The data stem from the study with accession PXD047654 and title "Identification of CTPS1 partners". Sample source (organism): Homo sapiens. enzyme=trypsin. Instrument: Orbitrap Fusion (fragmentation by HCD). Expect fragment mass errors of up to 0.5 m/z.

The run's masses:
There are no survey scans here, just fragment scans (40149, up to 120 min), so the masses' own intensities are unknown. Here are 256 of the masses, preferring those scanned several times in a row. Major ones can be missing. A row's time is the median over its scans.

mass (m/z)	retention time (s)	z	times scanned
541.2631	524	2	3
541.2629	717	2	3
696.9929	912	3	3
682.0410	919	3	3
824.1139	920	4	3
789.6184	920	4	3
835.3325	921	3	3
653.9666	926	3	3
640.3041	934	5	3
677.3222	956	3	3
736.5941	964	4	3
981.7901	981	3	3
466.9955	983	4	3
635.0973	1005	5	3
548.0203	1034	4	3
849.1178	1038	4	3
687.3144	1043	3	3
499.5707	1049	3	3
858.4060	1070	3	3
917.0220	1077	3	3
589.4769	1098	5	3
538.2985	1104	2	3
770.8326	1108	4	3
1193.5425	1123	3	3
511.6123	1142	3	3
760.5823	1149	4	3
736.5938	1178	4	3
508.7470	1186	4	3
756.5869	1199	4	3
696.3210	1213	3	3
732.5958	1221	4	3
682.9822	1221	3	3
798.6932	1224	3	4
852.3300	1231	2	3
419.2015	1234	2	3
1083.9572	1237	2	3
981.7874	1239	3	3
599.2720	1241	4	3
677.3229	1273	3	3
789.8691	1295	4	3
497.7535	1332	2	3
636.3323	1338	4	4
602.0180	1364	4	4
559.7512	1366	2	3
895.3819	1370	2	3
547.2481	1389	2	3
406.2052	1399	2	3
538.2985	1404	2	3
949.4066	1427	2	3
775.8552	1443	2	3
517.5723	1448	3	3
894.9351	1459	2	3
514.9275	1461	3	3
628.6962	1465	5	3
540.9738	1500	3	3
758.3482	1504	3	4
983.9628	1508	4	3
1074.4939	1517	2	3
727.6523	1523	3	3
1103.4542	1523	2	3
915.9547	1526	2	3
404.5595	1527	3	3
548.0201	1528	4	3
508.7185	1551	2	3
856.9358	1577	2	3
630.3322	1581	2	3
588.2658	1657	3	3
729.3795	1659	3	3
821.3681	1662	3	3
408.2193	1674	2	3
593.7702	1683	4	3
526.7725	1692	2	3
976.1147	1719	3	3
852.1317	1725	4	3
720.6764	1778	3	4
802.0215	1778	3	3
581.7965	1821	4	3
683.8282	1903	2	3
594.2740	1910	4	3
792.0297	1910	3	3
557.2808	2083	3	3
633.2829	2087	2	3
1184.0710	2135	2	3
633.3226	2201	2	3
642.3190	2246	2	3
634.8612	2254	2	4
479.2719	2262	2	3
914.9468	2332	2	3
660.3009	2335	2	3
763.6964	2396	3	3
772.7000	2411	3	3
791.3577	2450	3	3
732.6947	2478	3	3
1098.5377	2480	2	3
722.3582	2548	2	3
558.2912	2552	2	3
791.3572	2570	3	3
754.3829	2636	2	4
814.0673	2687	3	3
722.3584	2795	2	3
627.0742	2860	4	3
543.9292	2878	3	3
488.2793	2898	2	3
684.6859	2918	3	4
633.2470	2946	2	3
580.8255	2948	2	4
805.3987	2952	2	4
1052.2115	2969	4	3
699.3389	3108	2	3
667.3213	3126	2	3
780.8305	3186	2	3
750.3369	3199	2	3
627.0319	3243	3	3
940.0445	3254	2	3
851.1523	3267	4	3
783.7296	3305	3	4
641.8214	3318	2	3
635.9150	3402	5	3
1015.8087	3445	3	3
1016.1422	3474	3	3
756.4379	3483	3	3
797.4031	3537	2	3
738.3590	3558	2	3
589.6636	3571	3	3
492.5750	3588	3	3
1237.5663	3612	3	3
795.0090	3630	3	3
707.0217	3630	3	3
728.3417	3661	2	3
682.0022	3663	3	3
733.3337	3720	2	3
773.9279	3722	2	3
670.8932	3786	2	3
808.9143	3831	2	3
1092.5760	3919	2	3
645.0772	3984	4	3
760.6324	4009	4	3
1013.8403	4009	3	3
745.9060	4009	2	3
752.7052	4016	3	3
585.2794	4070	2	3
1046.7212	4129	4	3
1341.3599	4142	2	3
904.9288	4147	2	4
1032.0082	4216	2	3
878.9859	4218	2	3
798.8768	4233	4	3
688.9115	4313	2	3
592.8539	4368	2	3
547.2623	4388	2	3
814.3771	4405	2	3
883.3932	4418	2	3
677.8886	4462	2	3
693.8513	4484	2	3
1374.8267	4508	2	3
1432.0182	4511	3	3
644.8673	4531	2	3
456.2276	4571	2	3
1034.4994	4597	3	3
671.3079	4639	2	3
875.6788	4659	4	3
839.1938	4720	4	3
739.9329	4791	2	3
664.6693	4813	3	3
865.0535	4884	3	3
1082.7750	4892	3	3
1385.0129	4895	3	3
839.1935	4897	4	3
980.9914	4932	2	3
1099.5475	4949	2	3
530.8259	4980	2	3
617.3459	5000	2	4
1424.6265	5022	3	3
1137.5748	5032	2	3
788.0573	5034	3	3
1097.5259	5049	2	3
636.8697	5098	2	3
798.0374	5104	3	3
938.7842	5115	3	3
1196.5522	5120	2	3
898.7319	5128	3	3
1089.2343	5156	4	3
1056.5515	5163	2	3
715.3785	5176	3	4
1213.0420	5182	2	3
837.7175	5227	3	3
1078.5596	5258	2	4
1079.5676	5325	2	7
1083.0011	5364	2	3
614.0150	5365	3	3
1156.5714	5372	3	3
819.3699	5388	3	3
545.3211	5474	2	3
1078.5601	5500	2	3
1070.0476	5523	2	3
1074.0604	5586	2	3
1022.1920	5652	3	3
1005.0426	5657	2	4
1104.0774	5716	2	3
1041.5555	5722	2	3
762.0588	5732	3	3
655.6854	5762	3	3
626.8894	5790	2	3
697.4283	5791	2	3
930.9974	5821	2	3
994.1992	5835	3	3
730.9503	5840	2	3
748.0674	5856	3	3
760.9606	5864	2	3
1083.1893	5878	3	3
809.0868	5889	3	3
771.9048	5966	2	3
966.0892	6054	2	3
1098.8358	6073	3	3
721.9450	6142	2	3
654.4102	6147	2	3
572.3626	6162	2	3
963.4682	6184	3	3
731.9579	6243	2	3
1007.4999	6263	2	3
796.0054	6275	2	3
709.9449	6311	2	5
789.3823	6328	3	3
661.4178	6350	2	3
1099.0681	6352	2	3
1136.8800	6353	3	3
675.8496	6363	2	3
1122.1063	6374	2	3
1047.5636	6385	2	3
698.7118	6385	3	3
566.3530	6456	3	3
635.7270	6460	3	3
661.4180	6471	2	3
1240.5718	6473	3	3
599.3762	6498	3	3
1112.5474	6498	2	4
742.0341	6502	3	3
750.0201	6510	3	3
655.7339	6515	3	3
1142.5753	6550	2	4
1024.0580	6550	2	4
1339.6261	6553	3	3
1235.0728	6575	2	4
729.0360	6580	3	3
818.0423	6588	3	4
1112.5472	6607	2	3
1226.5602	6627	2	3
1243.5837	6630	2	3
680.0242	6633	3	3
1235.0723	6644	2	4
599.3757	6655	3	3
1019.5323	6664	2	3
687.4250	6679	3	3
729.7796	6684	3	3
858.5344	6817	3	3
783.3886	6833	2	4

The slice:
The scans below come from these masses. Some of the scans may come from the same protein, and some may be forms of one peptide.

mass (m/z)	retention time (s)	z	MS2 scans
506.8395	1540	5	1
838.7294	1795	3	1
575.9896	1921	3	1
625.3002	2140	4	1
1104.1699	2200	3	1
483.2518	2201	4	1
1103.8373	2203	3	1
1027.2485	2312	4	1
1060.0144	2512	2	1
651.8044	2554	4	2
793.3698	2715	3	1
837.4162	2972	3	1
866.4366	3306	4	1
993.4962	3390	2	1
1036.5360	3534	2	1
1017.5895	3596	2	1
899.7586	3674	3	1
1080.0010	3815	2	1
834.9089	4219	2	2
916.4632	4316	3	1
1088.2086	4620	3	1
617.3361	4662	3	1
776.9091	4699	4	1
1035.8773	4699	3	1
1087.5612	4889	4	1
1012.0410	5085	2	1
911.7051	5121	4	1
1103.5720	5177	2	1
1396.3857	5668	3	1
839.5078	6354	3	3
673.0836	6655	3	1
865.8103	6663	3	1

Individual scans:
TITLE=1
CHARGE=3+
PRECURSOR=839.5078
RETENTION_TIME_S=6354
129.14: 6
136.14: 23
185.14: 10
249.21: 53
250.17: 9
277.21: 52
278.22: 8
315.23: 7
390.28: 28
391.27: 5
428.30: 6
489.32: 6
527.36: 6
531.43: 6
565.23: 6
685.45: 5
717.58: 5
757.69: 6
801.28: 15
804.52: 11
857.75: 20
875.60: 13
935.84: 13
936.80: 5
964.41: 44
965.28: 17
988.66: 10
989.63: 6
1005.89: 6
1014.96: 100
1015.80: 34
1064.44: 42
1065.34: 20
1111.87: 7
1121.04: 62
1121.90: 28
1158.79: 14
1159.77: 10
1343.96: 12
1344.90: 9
Hits: {"YILVTGGVISGIGKGIIASSVGTILK": "99%"}
Source protein: CTP synthase 1 (CTPS1, P17812)
Assigned peaks: 531.43: y5, 717.58: y7, 804.52: y8, 875.60: y9, 988.66: y10, 1158.79: y12, 1343.96: y14, 757.69: y16^2, 801.28: y17^2, 857.75: y18^2, 935.84: y20^2, 964.41: y21^2, 1014.96: y22^2, 1064.44: y23^2, 1121.04: y24^2, 277.21: b2, 390.28: b3, 489.32: b4, 129.14: y1-H2O, 1005.89: y22-H2O^2, 1111.87: y24-H2O^2, 249.21: a2, 136.14: imm(Y), 391.27: b3 isotope, 989.63: y10 isotope, 1159.77: y12 isotope, 1344.90: y14 isotope

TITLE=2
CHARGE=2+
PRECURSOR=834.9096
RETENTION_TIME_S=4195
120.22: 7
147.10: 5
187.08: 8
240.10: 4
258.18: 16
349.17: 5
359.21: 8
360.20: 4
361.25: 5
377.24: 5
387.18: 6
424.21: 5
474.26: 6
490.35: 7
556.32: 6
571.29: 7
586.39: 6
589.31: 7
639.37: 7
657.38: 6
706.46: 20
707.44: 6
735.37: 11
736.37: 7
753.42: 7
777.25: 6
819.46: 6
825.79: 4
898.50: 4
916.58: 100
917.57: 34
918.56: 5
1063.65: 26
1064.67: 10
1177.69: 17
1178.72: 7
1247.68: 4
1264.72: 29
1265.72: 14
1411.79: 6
Hits: {"EGAFSNFPISEETIK": "99%"}
Source protein: Nucleolar RNA helicase 2 (DDX21, Q9NR30) (or a close relative)
Assigned peaks: 147.10: y1, 361.25: y3, 490.35: y4, 706.46: y6, 819.46: y7, 916.58: y8, 1063.65: y9, 1177.69: y10, 1264.72: y11, 1411.79: y12, 187.08: b2, 258.18: b3, 753.42: b7, 898.50: y8-H2O, 1247.68: y11-NH3, 240.10: b3-H2O, 387.18: b4-H2O, 474.26: b5-H2O, 589.31: b6-NH3, 735.37: b7-H2O, 377.24: a4, 120.22: imm(F), 707.44: y6 isotope, 917.57: y8 isotope, 1064.67: y9 isotope, 1178.72: y10 isotope, 1265.72: y11 isotope

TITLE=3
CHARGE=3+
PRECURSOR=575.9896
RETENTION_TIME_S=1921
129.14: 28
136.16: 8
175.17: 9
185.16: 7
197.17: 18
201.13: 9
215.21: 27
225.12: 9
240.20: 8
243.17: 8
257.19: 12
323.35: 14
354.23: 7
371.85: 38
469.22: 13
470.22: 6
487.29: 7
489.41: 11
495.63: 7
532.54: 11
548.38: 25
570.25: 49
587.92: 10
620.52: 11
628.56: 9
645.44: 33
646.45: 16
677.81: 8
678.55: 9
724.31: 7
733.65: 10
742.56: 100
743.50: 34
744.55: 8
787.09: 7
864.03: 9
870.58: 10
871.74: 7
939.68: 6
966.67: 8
Hits: {"ELEDLQKKPPPYLR": "99%"}
Source protein: Ubiquitin/ISG15-conjugating enzyme E2 L6 (UBE2L6, O14933)
Assigned peaks: 175.17: y1, 548.38: y4, 645.44: y5, 323.35: y5^2, 371.85: y6^2, 870.58: y7, 620.52: y10^2, 677.81: y11^2, 495.63: y12^3, 243.17: b2, 487.29: b4, 733.65: y12-H2O^2, 225.12: b2-H2O, 354.23: b3-H2O, 469.22: b4-H2O, 966.67: b8-H2O, 532.54: b9-H2O^2, 215.21: a2, 742.56: y6 or y12^2, 570.25: prec-H2O^3, 136.16: imm(Y), 646.45: y5 isotope, 871.74: y7 isotope

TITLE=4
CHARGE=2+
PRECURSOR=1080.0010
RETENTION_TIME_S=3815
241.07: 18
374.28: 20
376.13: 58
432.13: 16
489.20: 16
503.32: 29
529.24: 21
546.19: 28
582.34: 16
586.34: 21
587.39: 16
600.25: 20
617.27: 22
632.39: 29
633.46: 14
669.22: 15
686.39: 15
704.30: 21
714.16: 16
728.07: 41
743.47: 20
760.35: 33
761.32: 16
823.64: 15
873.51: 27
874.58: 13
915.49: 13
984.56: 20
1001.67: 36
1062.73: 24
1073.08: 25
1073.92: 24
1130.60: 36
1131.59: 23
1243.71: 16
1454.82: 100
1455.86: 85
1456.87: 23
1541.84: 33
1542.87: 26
Hits: {"LFDLGETYAFNM(+15.99)HNNLDK at M+1": "60%", "none of these": "40%"}
Source protein: Sodium bicarbonate cotransporter 3 (SLC4A7, Q9Y6M7), if the peptide is right
Assigned peaks: 1001.67: y8, 376.13: b3, 546.19: b5, 586.34: y5-NH3, 489.20: y4 or b4

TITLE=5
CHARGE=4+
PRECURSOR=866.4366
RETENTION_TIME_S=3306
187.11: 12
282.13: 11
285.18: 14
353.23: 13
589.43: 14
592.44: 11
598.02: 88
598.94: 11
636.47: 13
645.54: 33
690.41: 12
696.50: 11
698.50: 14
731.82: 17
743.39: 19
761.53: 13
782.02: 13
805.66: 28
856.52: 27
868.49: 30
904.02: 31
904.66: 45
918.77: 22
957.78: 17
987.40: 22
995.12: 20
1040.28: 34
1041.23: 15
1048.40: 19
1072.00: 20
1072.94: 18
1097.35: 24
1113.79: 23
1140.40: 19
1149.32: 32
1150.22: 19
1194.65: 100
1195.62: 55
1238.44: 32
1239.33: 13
Hits: {"FTSQQGPIKPVSPNSSPFGTDYRNLANTANPR at M+1": "80%", "FTSQQGPIKPVSPNSSPFGTDYRN(+0.98)LANTANPR": "5%", "none of these": "15%"}
A deamidated peptide is hard to tell from a heavier isotope of the unmodified one.
Source protein: CTTNBP2 N-terminal-like protein (CTTNBP2NL, Q9P2B4)
Assigned peaks, taking the likeliest candidate: 743.39: y7, 856.52: y8, 645.54: y11^2, 782.02: y14^2, 904.02: y16^2, 1048.40: y19^2, 1140.40: y21^2, 1238.44: y23^2, 957.78: y27^3, 1072.00: y30^3, 987.40: b9, 592.44: b11^2 or b5

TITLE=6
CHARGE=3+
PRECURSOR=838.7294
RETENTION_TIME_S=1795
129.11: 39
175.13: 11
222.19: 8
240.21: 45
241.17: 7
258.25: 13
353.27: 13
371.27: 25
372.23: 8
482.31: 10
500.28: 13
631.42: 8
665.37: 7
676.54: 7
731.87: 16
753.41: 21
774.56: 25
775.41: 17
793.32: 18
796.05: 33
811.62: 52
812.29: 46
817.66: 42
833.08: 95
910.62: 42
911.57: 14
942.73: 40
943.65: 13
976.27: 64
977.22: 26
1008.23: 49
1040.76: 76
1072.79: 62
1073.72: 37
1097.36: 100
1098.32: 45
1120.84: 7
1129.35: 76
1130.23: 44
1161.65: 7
Hits: {"EKLEMEMEAARHEHQVM(+15.99)LMR": "55%", "EKLEMEMEAARHEHQVMLM(+15.99)R": "35%"}
The site of the modification is ambiguous.
Source protein: Non-POU domain-containing octamer-binding protein (NONO, Q15233)
Assigned peaks, taking the likeliest candidate: 175.13: y1, 665.37: y5, 793.32: y6, 812.29: y13^2, 942.73: y15^2, 1008.23: y16^2, 1072.79: y17^2, 1129.35: y18^2, 753.41: y18^3, 796.05: y19^3, 258.25: b2, 371.27: b3, 500.28: b4, 631.42: b5, 1120.84: y18-NH3^2, 240.21: b2-H2O, 353.27: b3-H2O, 482.31: b4-H2O, 1161.65: b19-H2O^2, 833.08: prec-H2O^3, 372.23: b3 isotope

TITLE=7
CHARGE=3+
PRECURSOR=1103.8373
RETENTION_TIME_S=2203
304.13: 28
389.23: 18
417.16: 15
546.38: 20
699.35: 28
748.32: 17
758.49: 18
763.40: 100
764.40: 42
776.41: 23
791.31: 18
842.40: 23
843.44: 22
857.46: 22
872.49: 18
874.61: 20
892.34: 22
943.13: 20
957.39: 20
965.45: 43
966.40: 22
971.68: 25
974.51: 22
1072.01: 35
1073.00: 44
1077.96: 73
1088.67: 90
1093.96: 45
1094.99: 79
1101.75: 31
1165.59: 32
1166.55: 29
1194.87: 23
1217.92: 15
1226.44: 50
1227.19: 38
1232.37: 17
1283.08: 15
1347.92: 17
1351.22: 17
Hits: {"TSDIEANQPLETNKENSSSVTVSDPEM(+15.99)ENK": "90%"}
Source protein: UBAP1-MVB12-associated (UMA)-domain containing protein 1 (UMAD1, C9J7I0)
Assigned peaks: 763.40: y6, 965.45: y8, 1165.59: y10, 1226.44: y22^2, 304.13: b3, 417.16: b4, 546.38: b5, 1073.00: b20^2, 842.40: b8-NH3, 389.23: a4, 764.40: y6 isotope, 966.40: y8 isotope, 1166.55: y10 isotope

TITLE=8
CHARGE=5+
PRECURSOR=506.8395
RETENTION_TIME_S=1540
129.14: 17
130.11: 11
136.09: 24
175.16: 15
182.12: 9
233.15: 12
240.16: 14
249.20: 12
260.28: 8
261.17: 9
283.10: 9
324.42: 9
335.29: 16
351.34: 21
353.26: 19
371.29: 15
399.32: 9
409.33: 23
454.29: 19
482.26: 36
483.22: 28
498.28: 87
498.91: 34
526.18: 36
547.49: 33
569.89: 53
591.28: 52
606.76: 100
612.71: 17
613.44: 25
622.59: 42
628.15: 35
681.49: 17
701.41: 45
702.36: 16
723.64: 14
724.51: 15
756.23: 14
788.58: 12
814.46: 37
Hits: {"EKLEMEMEAARHEHQVM(+15.99)LM(+15.99)R": "85%", "none of these": "15%"}
Source protein: Non-POU domain-containing octamer-binding protein (NONO, Q15233)
Assigned peaks: 175.16: y1, 681.49: y5, 606.76: y9^2, 756.23: y12^2, 547.49: y13^3, 591.28: y14^3, 371.29: b3, 240.16: b2-H2O, 353.26: b3-H2O, 482.26: b4-H2O

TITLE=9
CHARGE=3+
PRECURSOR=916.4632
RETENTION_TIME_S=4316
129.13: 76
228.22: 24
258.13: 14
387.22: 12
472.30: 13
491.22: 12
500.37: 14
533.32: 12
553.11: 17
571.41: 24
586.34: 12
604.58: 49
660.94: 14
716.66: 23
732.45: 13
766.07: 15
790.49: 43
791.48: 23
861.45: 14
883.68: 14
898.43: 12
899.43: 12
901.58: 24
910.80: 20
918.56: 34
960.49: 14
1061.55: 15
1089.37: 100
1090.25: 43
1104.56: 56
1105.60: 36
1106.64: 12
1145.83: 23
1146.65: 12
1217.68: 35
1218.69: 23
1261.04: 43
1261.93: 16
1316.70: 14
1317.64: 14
Hits: {"VKTELPDDYIQEVIWQGEAKEEK": "99%"}
Source protein: Isoform 2 of Zinc finger protein 618 (ZNF618, Q5T7W0-2) (or a close relative)
Assigned peaks: 533.32: y4, 604.58: y5, 790.49: y7, 918.56: y8, 1104.56: y9, 553.11: y9^2, 1217.68: y10, 1316.70: y11, 1089.37: y18^2, 1145.83: y19^2, 1261.04: y21^2, 883.68: y22^3, 228.22: b2, 571.41: b5, 898.43: b8, 1061.55: b9, 716.66: b12^2, 766.07: b13^2, 129.13: y1-H2O, 387.22: y3-H2O, 586.34: y5-H2O, 901.58: y8-NH3, 910.80: prec-H2O^3, 791.48: y7 isotope, 1105.60: y9 isotope, 1218.69: y10 isotope, 1317.64: y11 isotope

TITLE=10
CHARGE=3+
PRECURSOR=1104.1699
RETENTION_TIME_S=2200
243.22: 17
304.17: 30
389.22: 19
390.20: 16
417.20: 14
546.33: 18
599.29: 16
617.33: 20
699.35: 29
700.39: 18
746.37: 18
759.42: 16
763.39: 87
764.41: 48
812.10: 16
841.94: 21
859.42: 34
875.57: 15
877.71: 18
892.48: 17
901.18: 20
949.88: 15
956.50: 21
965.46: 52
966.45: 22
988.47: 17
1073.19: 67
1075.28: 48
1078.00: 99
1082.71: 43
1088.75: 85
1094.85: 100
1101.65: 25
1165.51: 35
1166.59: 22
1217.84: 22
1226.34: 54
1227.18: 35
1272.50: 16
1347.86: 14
Hits: {"TSDIEANQPLETNKENSSSVTVSDPEM(+15.99)ENK at M+1": "90%"}
Source protein: UBAP1-MVB12-associated (UMA)-domain containing protein 1 (UMAD1, C9J7I0)
Assigned peaks: 390.20: y3, 763.39: y6, 965.46: y8, 1165.51: y10, 1226.34: y22^2, 304.17: b3, 417.20: b4, 546.33: b5, 617.33: b6, 859.42: b8, 956.50: b9, 1073.19: b20^2, 243.22: y2-H2O, 746.37: y6-NH3, 599.29: b6-H2O, 389.22: a4, 764.41: y6 isotope, 966.45: y8 isotope, 1166.59: y10 isotope

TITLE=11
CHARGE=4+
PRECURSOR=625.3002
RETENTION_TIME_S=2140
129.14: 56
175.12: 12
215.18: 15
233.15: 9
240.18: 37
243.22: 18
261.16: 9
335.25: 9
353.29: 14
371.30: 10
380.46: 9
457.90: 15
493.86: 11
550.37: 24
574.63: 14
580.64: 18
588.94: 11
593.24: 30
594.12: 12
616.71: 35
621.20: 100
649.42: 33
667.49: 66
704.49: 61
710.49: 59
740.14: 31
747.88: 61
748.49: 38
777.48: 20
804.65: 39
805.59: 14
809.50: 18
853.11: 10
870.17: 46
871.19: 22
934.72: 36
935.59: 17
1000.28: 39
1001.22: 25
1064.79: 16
Compared with scan 8, the neutral mass is about 31.99 Da lighter. The peaks in common include scan 8's b3 and y1. Shifted by that mass, divided by the ion's charge: that scan's y5 to 649.42, y12^2 to 740.14, y14^3 to 580.64.
Hits: {"EKLEMEMEAARHEHQVMLMR": "99%"}
Source protein: Non-POU domain-containing octamer-binding protein (NONO, Q15233)
Assigned peaks: 175.12: y1, 550.37: y4, 649.42: y5, 777.48: y6, 457.90: y7^2, 704.49: y11^2, 740.14: y12^2, 493.86: y12^3, 804.65: y13^2, 870.17: y14^2, 580.64: y14^3, 934.72: y15^2, 1000.28: y16^2, 1064.79: y17^2, 710.49: y17^3, 747.88: y18^3, 371.30: b3, 240.18: b2-H2O, 353.29: b3-H2O, 621.20: prec-H2O^4

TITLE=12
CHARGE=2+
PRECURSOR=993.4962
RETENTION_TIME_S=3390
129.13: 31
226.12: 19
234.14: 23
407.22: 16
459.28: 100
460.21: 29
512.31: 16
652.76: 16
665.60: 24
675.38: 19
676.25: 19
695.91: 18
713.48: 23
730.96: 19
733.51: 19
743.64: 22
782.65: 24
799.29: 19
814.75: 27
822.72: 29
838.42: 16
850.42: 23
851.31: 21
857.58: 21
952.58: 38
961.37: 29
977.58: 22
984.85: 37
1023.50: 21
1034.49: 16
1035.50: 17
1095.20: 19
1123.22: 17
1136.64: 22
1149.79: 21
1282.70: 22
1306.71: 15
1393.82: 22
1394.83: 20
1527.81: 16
Hits: {"KYSDVSGLLANYTDPQSK": "99%"}
Source protein: INO80 complex subunit C (INO80C, Q6PI98)
Assigned peaks: 234.14: y2, 459.28: y4, 675.38: y6, 838.42: y7, 952.58: y8, 1023.50: y9, 512.31: y9^2, 1136.64: y10, 1306.71: y12, 1393.82: y13, 850.42: b8, 1034.49: b10, 1527.81: b14, 129.13: y1-H2O, 984.85: prec-H2O^2, 460.21: y4 isotope, 1394.83: y13 isotope

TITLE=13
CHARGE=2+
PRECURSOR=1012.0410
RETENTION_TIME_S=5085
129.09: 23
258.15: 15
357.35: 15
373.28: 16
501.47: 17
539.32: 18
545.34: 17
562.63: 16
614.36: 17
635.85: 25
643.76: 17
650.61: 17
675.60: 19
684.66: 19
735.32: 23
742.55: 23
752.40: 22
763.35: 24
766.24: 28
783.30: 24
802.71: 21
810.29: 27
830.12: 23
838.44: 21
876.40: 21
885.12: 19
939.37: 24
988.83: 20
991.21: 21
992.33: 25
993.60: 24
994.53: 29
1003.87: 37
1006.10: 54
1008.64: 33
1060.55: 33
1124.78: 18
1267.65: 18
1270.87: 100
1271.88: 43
Compared with scan 2, the neutral mass is about 354.26 Da heavier. The peaks in common include scan 2's b3. Shifted by that mass: that scan's y1 to 501.47 (y4 here), y6 to 1060.55 (y9 here), y8 to 1270.87 (y11 here).
Hits: {"EGAFSNFPISEETIKLLK": "99%"}
Source protein: Nucleolar RNA helicase 2 (DDX21, Q9NR30) (or a close relative)
Assigned peaks: 373.28: y3, 501.47: y4, 614.36: y5, 1060.55: y9, 1270.87: y11, 635.85: y11^2, 810.29: y14^2, 258.15: b3, 129.09: y1-H2O, 735.32: b7-H2O, 1003.87: prec-NH3^2, 1271.88: y11 isotope

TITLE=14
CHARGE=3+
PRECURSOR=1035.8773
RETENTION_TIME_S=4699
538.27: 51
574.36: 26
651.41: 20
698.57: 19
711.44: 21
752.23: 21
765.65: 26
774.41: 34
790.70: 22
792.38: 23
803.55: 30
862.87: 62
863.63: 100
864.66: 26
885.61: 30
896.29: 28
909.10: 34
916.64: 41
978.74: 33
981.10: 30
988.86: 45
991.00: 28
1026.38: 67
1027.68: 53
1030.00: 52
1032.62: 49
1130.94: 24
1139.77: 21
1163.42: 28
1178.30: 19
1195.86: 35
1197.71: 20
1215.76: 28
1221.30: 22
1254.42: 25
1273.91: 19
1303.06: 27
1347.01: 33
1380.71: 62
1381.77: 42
Hits: {"GDLQSTLLEGHGTAPPDLDLSAINDKSIVK at M+1": "90%"}
Source protein: HAUS augmin-like complex subunit 8 (HAUS8, Q9BT25)
Assigned peaks: 803.55: y7, 916.64: y8, 862.87: y16^2, 1195.86: y23^2, 1303.06: y25^2, 1380.71: b14, 574.36: y5 or a6, 1030.00: prec-H2O^3, 1381.77: b14 isotope

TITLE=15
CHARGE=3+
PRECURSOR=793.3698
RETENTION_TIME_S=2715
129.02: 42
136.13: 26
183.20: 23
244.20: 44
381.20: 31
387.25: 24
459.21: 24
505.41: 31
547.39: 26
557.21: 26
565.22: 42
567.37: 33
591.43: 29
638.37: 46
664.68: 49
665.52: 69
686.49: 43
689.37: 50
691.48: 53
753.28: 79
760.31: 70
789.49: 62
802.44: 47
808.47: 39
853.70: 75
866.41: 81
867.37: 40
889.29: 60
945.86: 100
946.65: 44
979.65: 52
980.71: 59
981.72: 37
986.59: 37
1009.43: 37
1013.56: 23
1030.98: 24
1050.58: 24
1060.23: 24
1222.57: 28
Hits: {"HGKELGGESNFGDALLDAGESM(+15.99)K": "99%"}
Source protein: Endophilin-A2 (SH3GL1, Q99961)
Assigned peaks: 381.20: y3, 567.37: y5, 638.37: y6, 753.28: y7, 866.41: y8, 979.65: y9, 1050.58: y10, 1222.57: y12, 565.22: b5, 808.47: b8, 1009.43: b10, 664.68: b13^2, 129.02: y1-H2O, 547.39: b5-H2O, 691.48: b14-H2O^2, 867.37: y8 isotope

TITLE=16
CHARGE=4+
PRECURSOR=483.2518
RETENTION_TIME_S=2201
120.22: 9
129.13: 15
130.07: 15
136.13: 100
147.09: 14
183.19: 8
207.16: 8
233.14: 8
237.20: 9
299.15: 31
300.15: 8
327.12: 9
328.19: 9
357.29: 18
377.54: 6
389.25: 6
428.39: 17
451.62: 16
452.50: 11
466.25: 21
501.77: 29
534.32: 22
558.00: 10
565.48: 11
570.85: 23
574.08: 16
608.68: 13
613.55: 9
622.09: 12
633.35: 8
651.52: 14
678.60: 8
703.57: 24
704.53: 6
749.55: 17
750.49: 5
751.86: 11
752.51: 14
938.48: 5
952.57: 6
Hits: {"YYTPYQEHVALHAPIK": "99%"}
Source protein: Isoform 2 of Zinc finger protein 618 (ZNF618, Q5T7W0-2)
Assigned peaks: 147.09: y1, 357.29: y3, 428.39: y4, 565.48: y5, 678.60: y6, 749.55: y7, 622.09: y11^2, 703.57: y12^2, 327.12: b2, 129.13: y1-H2O, 299.15: a2, 501.77: y13^3 or b12^3, 558.00: y10^2 or b14^3, 751.86: b12^2 or y13^2, 136.13: imm(Y), 750.49: y7 isotope

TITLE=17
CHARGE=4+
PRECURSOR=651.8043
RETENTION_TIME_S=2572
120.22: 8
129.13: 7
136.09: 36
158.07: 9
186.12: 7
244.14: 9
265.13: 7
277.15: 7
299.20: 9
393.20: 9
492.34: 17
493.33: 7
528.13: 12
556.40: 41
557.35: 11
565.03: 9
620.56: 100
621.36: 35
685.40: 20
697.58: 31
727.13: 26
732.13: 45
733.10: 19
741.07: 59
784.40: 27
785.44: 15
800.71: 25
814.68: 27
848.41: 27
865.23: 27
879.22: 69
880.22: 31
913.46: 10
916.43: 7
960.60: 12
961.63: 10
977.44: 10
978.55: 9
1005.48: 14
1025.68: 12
Hits: {"EREQPPRFAQPGSFEYEYAM(+15.99)R": "90%"}
Source protein: Non-POU domain-containing octamer-binding protein (NONO, Q15233)
Assigned peaks: 393.20: y3, 556.40: y4, 685.40: y5, 848.41: y6, 977.44: y7, 620.56: b10^2, 697.58: b12^2, 741.07: b13^2, 814.68: b14^2, 879.22: b15^2, 960.60: b16^2, 732.13: b13-H2O^2, 120.22: imm(F), 136.09: imm(Y), 557.35: y4 isotope

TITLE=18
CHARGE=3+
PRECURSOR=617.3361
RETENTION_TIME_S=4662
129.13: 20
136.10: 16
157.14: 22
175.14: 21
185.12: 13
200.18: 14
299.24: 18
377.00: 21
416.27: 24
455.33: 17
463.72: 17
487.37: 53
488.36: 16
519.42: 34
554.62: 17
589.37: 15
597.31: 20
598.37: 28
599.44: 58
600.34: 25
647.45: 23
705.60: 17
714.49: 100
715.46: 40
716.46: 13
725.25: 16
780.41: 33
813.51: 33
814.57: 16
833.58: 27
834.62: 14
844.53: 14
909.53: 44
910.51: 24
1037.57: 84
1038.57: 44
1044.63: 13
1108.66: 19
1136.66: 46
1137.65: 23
Hits: {"ALERFYEQVVQAIQR": "99%"}
Source protein: Protein pelota homolog (PELO, Q9BRX2)
Assigned peaks: 175.14: y1, 416.27: y3, 487.37: y4, 714.49: y6, 813.51: y7, 833.58: y13^2, 185.12: b2, 780.41: b6, 909.53: b7, 455.33: b7^2, 1037.57: b8, 519.42: b8^2, 1136.66: b9, 597.31: y5-H2O, 598.37: y5-NH3, 599.44: b5-H2O, 589.37: a5, 157.14: y1-H2O or a2, 136.10: imm(Y), 488.36: y4 isotope, 715.46: y6 isotope, 814.57: y7 isotope, 910.51: b7 isotope, 1038.57: b8 isotope, 1137.65: b9 isotope

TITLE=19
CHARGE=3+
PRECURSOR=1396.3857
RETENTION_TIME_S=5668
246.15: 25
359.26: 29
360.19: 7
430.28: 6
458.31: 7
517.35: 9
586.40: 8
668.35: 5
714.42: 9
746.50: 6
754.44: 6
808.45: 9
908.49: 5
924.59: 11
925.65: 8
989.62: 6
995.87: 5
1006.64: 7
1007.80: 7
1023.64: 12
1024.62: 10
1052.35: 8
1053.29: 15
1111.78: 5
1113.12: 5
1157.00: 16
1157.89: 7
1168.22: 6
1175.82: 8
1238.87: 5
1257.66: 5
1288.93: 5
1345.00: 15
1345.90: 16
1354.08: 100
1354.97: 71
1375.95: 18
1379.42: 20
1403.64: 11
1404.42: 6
Hits: {"MNIVPIVNTNDAVVPPAEPNSDLQGVN(+0.98)VISVKDNDSLAAR": "25%", "MNIVPIVNTNDAVVPPAEPNSDLQGVNVISVKDNDSLAAR at M+1": "25%", "MNIVPIVNTNDAVVPPAEPN(+0.98)SDLQGVNVISVKDNDSLAAR": "20%", "MNIVPIVNTNDAVVPPAEPNSDLQ(+0.98)GVNVISVKDNDSLAAR": "15%", "none of these": "15%"}
Source protein: Delta-1-pyrroline-5-carboxylate synthase (ALDH18A1, P54886)
Assigned peaks, taking the likeliest candidate: 517.35: y5, 746.50: y7, 989.62: y9, 1175.82: y11, 1288.93: y12, 1157.00: y22^2, 1354.08: y26^2, 1403.64: y27^2, 359.26: b3, 458.31: b4, 668.35: b6, 246.15: b2 or y2, 360.19: b3 isotope

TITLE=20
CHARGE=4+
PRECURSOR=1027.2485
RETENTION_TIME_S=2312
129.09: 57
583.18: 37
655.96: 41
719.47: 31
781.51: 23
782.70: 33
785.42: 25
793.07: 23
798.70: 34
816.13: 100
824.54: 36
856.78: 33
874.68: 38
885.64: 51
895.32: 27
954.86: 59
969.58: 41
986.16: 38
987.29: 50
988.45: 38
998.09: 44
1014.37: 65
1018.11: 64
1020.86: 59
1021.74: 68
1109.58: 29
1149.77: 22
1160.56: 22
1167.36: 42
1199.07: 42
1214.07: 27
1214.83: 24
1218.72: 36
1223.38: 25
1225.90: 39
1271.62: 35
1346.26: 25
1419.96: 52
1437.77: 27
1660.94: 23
Hits: {"LRSGSALLQSQSSTEDPKDEPAELKPDSEDLSSQSSASK at M+1": "60%", "none of these": "40%"}
Source protein: E3 ubiquitin-protein ligase BRE1A (RNF20, Q5VTR2), if the peptide is right
Assigned peaks: 1437.77: y14, 719.47: y14^2, 1223.38: y23^2, 816.13: y23^3, 798.70: b8, 1660.94: b16, 1149.77: b22^2, 129.09: y1-H2O, 781.51: y8 or b8-NH3, 1214.07: b23^2 or y23-H2O^2

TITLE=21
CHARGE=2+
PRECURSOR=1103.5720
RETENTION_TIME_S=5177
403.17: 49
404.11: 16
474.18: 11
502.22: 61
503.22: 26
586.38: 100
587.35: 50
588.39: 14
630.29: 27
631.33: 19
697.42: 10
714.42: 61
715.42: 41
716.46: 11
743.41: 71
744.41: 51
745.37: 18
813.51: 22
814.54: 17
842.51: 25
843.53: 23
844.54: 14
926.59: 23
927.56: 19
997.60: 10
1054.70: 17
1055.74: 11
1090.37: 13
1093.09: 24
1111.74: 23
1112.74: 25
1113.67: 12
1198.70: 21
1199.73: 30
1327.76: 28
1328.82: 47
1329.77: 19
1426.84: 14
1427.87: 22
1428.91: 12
Hits: unknown

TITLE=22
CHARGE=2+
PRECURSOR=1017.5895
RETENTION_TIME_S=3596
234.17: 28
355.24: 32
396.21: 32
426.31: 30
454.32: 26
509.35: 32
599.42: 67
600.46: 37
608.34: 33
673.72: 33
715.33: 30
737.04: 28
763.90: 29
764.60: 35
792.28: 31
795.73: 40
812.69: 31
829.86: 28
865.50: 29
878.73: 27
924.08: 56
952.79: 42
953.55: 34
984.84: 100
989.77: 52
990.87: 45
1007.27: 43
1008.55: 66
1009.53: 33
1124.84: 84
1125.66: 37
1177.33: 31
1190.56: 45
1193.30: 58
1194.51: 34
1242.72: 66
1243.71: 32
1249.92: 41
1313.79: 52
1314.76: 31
Hits: {"APQVLVLAPTRELANQVSK": "90%"}
Source protein: Nucleolar RNA helicase 2 (DDX21, Q9NR30)
Assigned peaks: 234.17: y2, 1242.72: y11, 1313.79: y12, 763.90: y14^2, 396.21: b4, 509.35: b5, 608.34: b6, 1008.55: prec-H2O^2, 1243.71: y11 isotope, 1314.76: y12 isotope

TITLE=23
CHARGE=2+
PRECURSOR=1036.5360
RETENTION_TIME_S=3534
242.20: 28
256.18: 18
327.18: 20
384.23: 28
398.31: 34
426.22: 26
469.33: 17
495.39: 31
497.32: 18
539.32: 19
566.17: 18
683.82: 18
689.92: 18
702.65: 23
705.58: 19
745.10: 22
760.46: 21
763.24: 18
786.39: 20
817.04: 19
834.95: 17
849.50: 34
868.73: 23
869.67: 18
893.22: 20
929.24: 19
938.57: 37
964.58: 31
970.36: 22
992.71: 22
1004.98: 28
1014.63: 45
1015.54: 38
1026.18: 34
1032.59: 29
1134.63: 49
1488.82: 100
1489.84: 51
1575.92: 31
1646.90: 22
Hits: {"VAALAASPASVAVDSGSELNSR": "90%"}
Source protein: T-box transcription factor TBX3 (TBX3, O15119)
Assigned peaks: 705.58: y6, 849.50: y8, 964.58: y9, 1134.63: y11, 1488.82: y15, 745.10: y15^2, 1575.92: y16, 1646.90: y17, 242.20: b3, 426.22: b5, 497.32: b6, 938.57: b11, 398.31: a5, 469.33: a6, 1489.84: y15 isotope

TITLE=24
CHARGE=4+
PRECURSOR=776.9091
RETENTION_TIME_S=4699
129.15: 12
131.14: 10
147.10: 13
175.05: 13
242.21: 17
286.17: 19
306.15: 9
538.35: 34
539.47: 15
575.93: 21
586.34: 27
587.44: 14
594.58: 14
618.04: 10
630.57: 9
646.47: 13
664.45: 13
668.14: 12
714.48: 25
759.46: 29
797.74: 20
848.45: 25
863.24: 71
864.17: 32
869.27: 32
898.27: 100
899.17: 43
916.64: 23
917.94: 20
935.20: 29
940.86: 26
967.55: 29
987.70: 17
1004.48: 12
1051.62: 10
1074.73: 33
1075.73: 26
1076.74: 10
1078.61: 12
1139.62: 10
Hits: {"GDLQSTLLEGHGTAPPDLDLSAINDKSIVK": "90%"}
Source protein: HAUS augmin-like complex subunit 8 (HAUS8, Q9BT25)
Assigned peaks: 147.10: y1, 916.64: y8, 987.70: y9, 1074.73: y10, 594.58: y11^2, 863.24: y16^2, 575.93: y16^3, 797.74: y23^3, 869.27: y25^3, 286.17: b3, 129.15: y1-H2O, 898.27: y26^3 or y17^2, 940.86: y27^3 or y18-NH3^2, 1075.73: y10 isotope

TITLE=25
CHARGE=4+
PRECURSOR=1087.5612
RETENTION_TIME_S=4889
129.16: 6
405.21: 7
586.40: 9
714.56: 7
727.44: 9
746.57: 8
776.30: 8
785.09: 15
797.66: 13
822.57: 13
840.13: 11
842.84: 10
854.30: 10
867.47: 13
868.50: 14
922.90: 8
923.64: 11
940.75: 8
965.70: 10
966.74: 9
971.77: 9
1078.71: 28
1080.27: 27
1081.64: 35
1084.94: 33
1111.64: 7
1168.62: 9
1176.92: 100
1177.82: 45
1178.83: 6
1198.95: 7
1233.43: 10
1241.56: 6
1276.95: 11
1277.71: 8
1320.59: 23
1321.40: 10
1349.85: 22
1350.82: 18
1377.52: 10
Hits: {"SKPSEPIQPVNTWEISSLPSSTVTSETLPSSLSPSVEKYR at M+2": "90%"}
Source protein: Disks large homolog 1 (DLG1, Q12959)
Assigned peaks: 965.70: y8, 1078.71: y9, 1349.85: y12, 1084.94: y20^2, 1176.92: y22^2, 785.09: y22^3, 822.57: y23^3, 1276.95: y24^2, 1320.59: y25^2, 867.47: b8, 797.66: b14^2, 854.30: b15^2, 746.57: y21-H2O^3, 1233.43: y23^2 or b23^2, 1350.82: y12 isotope

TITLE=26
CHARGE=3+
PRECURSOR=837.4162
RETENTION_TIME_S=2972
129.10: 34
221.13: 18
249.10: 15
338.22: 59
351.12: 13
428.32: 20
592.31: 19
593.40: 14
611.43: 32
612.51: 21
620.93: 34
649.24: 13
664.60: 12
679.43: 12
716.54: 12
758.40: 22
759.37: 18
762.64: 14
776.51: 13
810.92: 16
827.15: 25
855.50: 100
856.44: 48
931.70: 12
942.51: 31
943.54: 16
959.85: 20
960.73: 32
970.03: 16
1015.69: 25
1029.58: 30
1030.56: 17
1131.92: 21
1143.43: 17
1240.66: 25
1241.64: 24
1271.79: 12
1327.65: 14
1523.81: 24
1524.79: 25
Hits: {"FTSQQGPIKPVSPNSSPFGTDYR": "99%"}
Source protein: CTTNBP2 N-terminal-like protein (CTTNBP2NL, Q9P2B4)
Assigned peaks: 338.22: y2, 611.43: y5, 758.40: y6, 855.50: y7, 428.32: y7^2, 942.51: y8, 1029.58: y9, 1240.66: y11, 620.93: y11^2, 1327.65: y12, 664.60: y12^2, 1523.81: y14, 762.64: y14^2, 931.70: y17^2, 1131.92: y21^2, 249.10: b2, 592.31: b5, 649.24: b6, 970.03: b19-H2O^2, 221.13: a2, 856.44: y7 isotope, 943.54: y8 isotope, 1030.56: y9 isotope, 1241.64: y11 isotope, 1524.79: y14 isotope

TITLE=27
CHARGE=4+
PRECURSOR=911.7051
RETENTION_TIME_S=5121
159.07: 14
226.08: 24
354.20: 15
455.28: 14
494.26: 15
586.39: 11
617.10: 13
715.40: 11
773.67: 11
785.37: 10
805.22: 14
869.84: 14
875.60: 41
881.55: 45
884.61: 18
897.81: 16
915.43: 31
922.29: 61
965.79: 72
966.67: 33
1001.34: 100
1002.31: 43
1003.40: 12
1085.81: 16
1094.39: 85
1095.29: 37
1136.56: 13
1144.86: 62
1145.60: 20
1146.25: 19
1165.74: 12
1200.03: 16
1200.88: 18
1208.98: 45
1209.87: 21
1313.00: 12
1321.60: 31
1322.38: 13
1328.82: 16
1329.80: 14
Hits: {"QTQSWTAVTPQQTWASPAEVVDLTLDEDSRRK": "90%"}
Source protein: Protein ARK2N (ARK2N, Q96B23)
Assigned peaks: 617.10: y10^2, 773.67: y13^2, 922.29: y16^2, 965.79: y17^2, 1001.34: y18^2, 1094.39: y19^2, 1144.86: y20^2, 1208.98: y21^2, 1321.60: y23^2, 881.55: y23^3, 715.40: b6-NH3, 785.37: b7-H2O, 159.07: imm(W)

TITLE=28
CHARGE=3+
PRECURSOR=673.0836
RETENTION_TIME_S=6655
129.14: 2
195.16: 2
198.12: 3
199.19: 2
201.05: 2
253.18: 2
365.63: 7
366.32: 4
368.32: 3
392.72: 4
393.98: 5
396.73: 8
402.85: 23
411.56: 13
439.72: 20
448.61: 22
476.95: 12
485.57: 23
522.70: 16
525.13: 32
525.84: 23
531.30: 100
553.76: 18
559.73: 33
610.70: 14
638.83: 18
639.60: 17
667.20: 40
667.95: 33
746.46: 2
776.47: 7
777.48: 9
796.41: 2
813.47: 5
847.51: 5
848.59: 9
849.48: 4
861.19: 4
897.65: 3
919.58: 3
Hits: no peptide assigned

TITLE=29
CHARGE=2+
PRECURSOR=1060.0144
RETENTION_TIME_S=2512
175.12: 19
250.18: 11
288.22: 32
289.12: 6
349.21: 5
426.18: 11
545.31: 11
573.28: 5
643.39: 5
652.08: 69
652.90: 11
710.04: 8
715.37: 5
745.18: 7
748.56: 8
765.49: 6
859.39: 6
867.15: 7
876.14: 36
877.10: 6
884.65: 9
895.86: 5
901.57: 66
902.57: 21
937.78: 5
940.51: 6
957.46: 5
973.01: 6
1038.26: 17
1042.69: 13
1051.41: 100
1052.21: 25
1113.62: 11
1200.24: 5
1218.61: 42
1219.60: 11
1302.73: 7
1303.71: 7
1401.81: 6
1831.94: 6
Hits: {"(-17.03)-QQEGFKGTFPDAREQEIR": "99%"}
Source protein: Non-POU domain-containing octamer-binding protein (NONO, Q15233)
Assigned peaks: 175.12: y1, 288.22: y2, 545.31: y4, 901.57: y7, 1113.62: y9, 710.04: y12^2, 876.14: y15^2, 940.51: y16^2, 426.18: b4, 573.28: b5, 859.39: b8, 1218.61: b11, 1831.94: b16, 973.01: b17^2, 1401.81: y12-NH3, 867.15: y15-H2O^2, 1051.41: prec-H2O^2, 902.57: y7 isotope, 1219.60: b11 isotope

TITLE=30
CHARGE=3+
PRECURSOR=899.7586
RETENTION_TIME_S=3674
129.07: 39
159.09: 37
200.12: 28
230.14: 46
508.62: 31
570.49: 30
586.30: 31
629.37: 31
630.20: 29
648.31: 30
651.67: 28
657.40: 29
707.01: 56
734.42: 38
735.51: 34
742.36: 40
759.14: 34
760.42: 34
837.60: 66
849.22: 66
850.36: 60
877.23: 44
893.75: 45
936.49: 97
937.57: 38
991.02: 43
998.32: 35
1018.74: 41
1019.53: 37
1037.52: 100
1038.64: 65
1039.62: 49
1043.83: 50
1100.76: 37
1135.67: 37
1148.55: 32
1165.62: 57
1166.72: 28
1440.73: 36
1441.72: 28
Hits: {"AASQNSSLWAQLSSTQTSDSTDAAAAK": "90%"}
Source protein: Tubulin epsilon and delta complex protein 2 (TEDC2, Q7L2K0)
Assigned peaks: 734.42: y8, 936.49: y10, 1037.52: y11, 1165.62: y12, 1440.73: y15, 877.23: y18^2, 230.14: b3, 129.07: y1-H2O, 200.12: y2-H2O, 742.36: b8-NH3, 893.75: prec-H2O^3, 159.09: imm(W), 937.57: y10 isotope, 1038.64: y11 isotope, 1166.72: y12 isotope, 1441.72: y15 isotope

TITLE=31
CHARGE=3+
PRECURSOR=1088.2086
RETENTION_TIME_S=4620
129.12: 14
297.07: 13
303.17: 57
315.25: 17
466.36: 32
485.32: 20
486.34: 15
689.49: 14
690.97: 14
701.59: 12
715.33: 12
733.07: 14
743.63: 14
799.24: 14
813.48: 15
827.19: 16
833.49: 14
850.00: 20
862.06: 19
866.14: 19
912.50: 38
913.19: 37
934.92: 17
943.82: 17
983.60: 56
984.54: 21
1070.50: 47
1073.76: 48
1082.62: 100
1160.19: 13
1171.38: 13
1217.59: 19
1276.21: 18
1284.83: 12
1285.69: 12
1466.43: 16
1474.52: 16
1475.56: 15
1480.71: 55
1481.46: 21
Hits: {"NSLPDALLPNLLDRTPNEEIDRQNDDQR at M+1": "80%", "none of these": "20%"}
Source protein: Dedicator of cytokinesis protein 7 (DOCK7, Q96N67), if the peptide is right
Assigned peaks: 303.17: y2, 466.36: y7^2, 943.82: y15^2, 1171.38: y19^2, 813.48: y20^3, 1276.21: y21^2, 912.50: y23^3, 1474.52: y25^2, 983.60: y25^3, 315.25: b3, 866.14: b16^2, 1480.71: b26^2, 297.07: b3-H2O, 934.92: y15-NH3^2 or y15-H2O^2

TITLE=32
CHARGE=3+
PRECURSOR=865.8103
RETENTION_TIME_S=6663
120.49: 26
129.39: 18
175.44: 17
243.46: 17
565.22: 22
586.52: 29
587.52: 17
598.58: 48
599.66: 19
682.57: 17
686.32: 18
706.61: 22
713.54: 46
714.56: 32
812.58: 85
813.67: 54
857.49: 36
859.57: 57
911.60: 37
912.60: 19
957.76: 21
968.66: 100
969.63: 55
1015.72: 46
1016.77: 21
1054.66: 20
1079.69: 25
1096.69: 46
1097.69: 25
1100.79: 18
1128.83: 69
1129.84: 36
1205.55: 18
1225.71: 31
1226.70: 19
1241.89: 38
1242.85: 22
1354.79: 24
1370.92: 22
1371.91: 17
Hits: {"VSSIYRVPLLLEEQGVVDYFLR": "99%"}
Source protein: CTP synthase 1 (CTPS1, P17812)
Assigned peaks: 175.44: y1, 598.58: y4, 713.54: y5, 812.58: y6, 911.60: y7, 968.66: y8, 1096.69: y9, 1225.71: y10, 1354.79: y11, 1205.55: y20^2, 706.61: b6, 1015.72: b9, 1128.83: b10, 565.22: b10^2, 1241.89: b11, 1370.92: b12, 686.32: b12^2, 1079.69: y9-NH3, 1100.79: a10, 599.66: y4 isotope, 813.67: y6 isotope, 912.60: y7 isotope, 969.63: y8 isotope, 1016.77: b9 isotope, 1097.69: y9 isotope, 1129.84: b10 isotope, 1226.70: y10 isotope, 1242.85: b11 isotope, 1371.91: b12 isotope

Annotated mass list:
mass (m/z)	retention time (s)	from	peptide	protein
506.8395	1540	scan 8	EKLEMEMEAARHEHQVM(+15.99)LM(+15.99)R	NONO
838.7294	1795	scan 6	EKLEMEMEAARHEHQVM(+15.99)LMR (site uncertain)	NONO
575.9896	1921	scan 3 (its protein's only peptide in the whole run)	ELEDLQKKPPPYLR	UBE2L6 (rests on one peptide)
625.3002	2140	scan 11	EKLEMEMEAARHEHQVMLMR	NONO
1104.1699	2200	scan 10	TSDIEANQPLETNKENSSSVTVSDPEM(+15.99)ENK at M+1	UMAD1
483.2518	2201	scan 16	YYTPYQEHVALHAPIK	ZNF618
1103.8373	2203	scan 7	TSDIEANQPLETNKENSSSVTVSDPEM(+15.99)ENK	UMAD1
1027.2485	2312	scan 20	LRSGSALLQSQSSTEDPKDEPAELKPDSEDLSSQSSASK at M+1 (uncertain)	RNF20, if the peptide is right
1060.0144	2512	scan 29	(-17.03)-QQEGFKGTFPDAREQEIR	NONO
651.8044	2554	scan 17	EREQPPRFAQPGSFEYEYAM(+15.99)R	NONO
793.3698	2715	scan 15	HGKELGGESNFGDALLDAGESM(+15.99)K	SH3GL1
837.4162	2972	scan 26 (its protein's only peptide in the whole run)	FTSQQGPIKPVSPNSSPFGTDYR	CTTNBP2NL (rests on one peptide)
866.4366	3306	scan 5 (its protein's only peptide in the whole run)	FTSQQGPIKPVSPNSSPFGTDYRNLANTANPR at M+1 (uncertain)	CTTNBP2NL (rests on one peptide)
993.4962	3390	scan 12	KYSDVSGLLANYTDPQSK	INO80C
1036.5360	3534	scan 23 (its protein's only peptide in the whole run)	VAALAASPASVAVDSGSELNSR	TBX3 (rests on one peptide)
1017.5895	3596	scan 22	APQVLVLAPTRELANQVSK	DDX21
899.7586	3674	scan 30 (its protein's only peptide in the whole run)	AASQNSSLWAQLSSTQTSDSTDAAAAK	TEDC2 (rests on one peptide)
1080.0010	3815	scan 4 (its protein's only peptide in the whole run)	LFDLGETYAFNM(+15.99)HNNLDK at M+1 (uncertain)	SLC4A7, if the peptide is right (rests on one peptide)
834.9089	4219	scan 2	EGAFSNFPISEETIK	DDX21 (or a close relative)
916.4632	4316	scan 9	VKTELPDDYIQEVIWQGEAKEEK	ZNF618 (or a close relative)
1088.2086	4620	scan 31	NSLPDALLPNLLDRTPNEEIDRQNDDQR at M+1 (uncertain)	DOCK7, if the peptide is right
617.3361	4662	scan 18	ALERFYEQVVQAIQR	PELO
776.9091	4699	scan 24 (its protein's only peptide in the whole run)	GDLQSTLLEGHGTAPPDLDLSAINDKSIVK	HAUS8 (rests on one peptide)
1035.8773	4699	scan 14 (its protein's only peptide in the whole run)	GDLQSTLLEGHGTAPPDLDLSAINDKSIVK at M+1	HAUS8 (rests on one peptide)
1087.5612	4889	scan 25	SKPSEPIQPVNTWEISSLPSSTVTSETLPSSLSPSVEKYR at M+2	DLG1
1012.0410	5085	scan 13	EGAFSNFPISEETIKLLK	DDX21 (or a close relative)
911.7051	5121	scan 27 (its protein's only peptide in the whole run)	QTQSWTAVTPQQTWASPAEVVDLTLDEDSRRK	ARK2N (rests on one peptide)
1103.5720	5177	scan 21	unlabelled	-
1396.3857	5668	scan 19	MNIVPIVNTNDAVVPPAEPNSDLQGVN(+0.98)VISVKDNDSLAAR (modification uncertain)	ALDH18A1
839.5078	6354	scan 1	YILVTGGVISGIGKGIIASSVGTILK	CTPS1
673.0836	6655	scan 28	unlabelled	-
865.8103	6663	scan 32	VSSIYRVPLLLEEQGVVDYFLR	CTPS1

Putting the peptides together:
- Scans 1 and 32: 2 peptides of CTP synthase 1 (CTPS1, P17812). These scans cover residues 3-28 and 247-268 of its 591 residues.
- Scans 2, 13 and 22: 3 peptides of Nucleolar RNA helicase 2 (DDX21, Q9NR30). These scans cover residues 185-202 and 260-278 of its 783 residues. 2 of the peptides could also come from a close relative.
- Scans 5 and 26: 2 peptides of CTTNBP2 N-terminal-like protein (CTTNBP2NL, Q9P2B4). These scans cover residues 512-543 of its 639 residues.
- Scans 6, 8, 11, 17 and 29: 3 peptides of Non-POU domain-containing octamer-binding protein (NONO, Q15233). These scans cover residues 250-270, 294-313 and 366-383 of its 471 residues.
- Scans 9 and 16: 2 peptides of Isoform 2 of Zinc finger protein 618 (ZNF618, Q5T7W0-2). These scans cover residues 62-84 and 255-270 of its 861 residues. 1 of the peptides could also come from a close relative.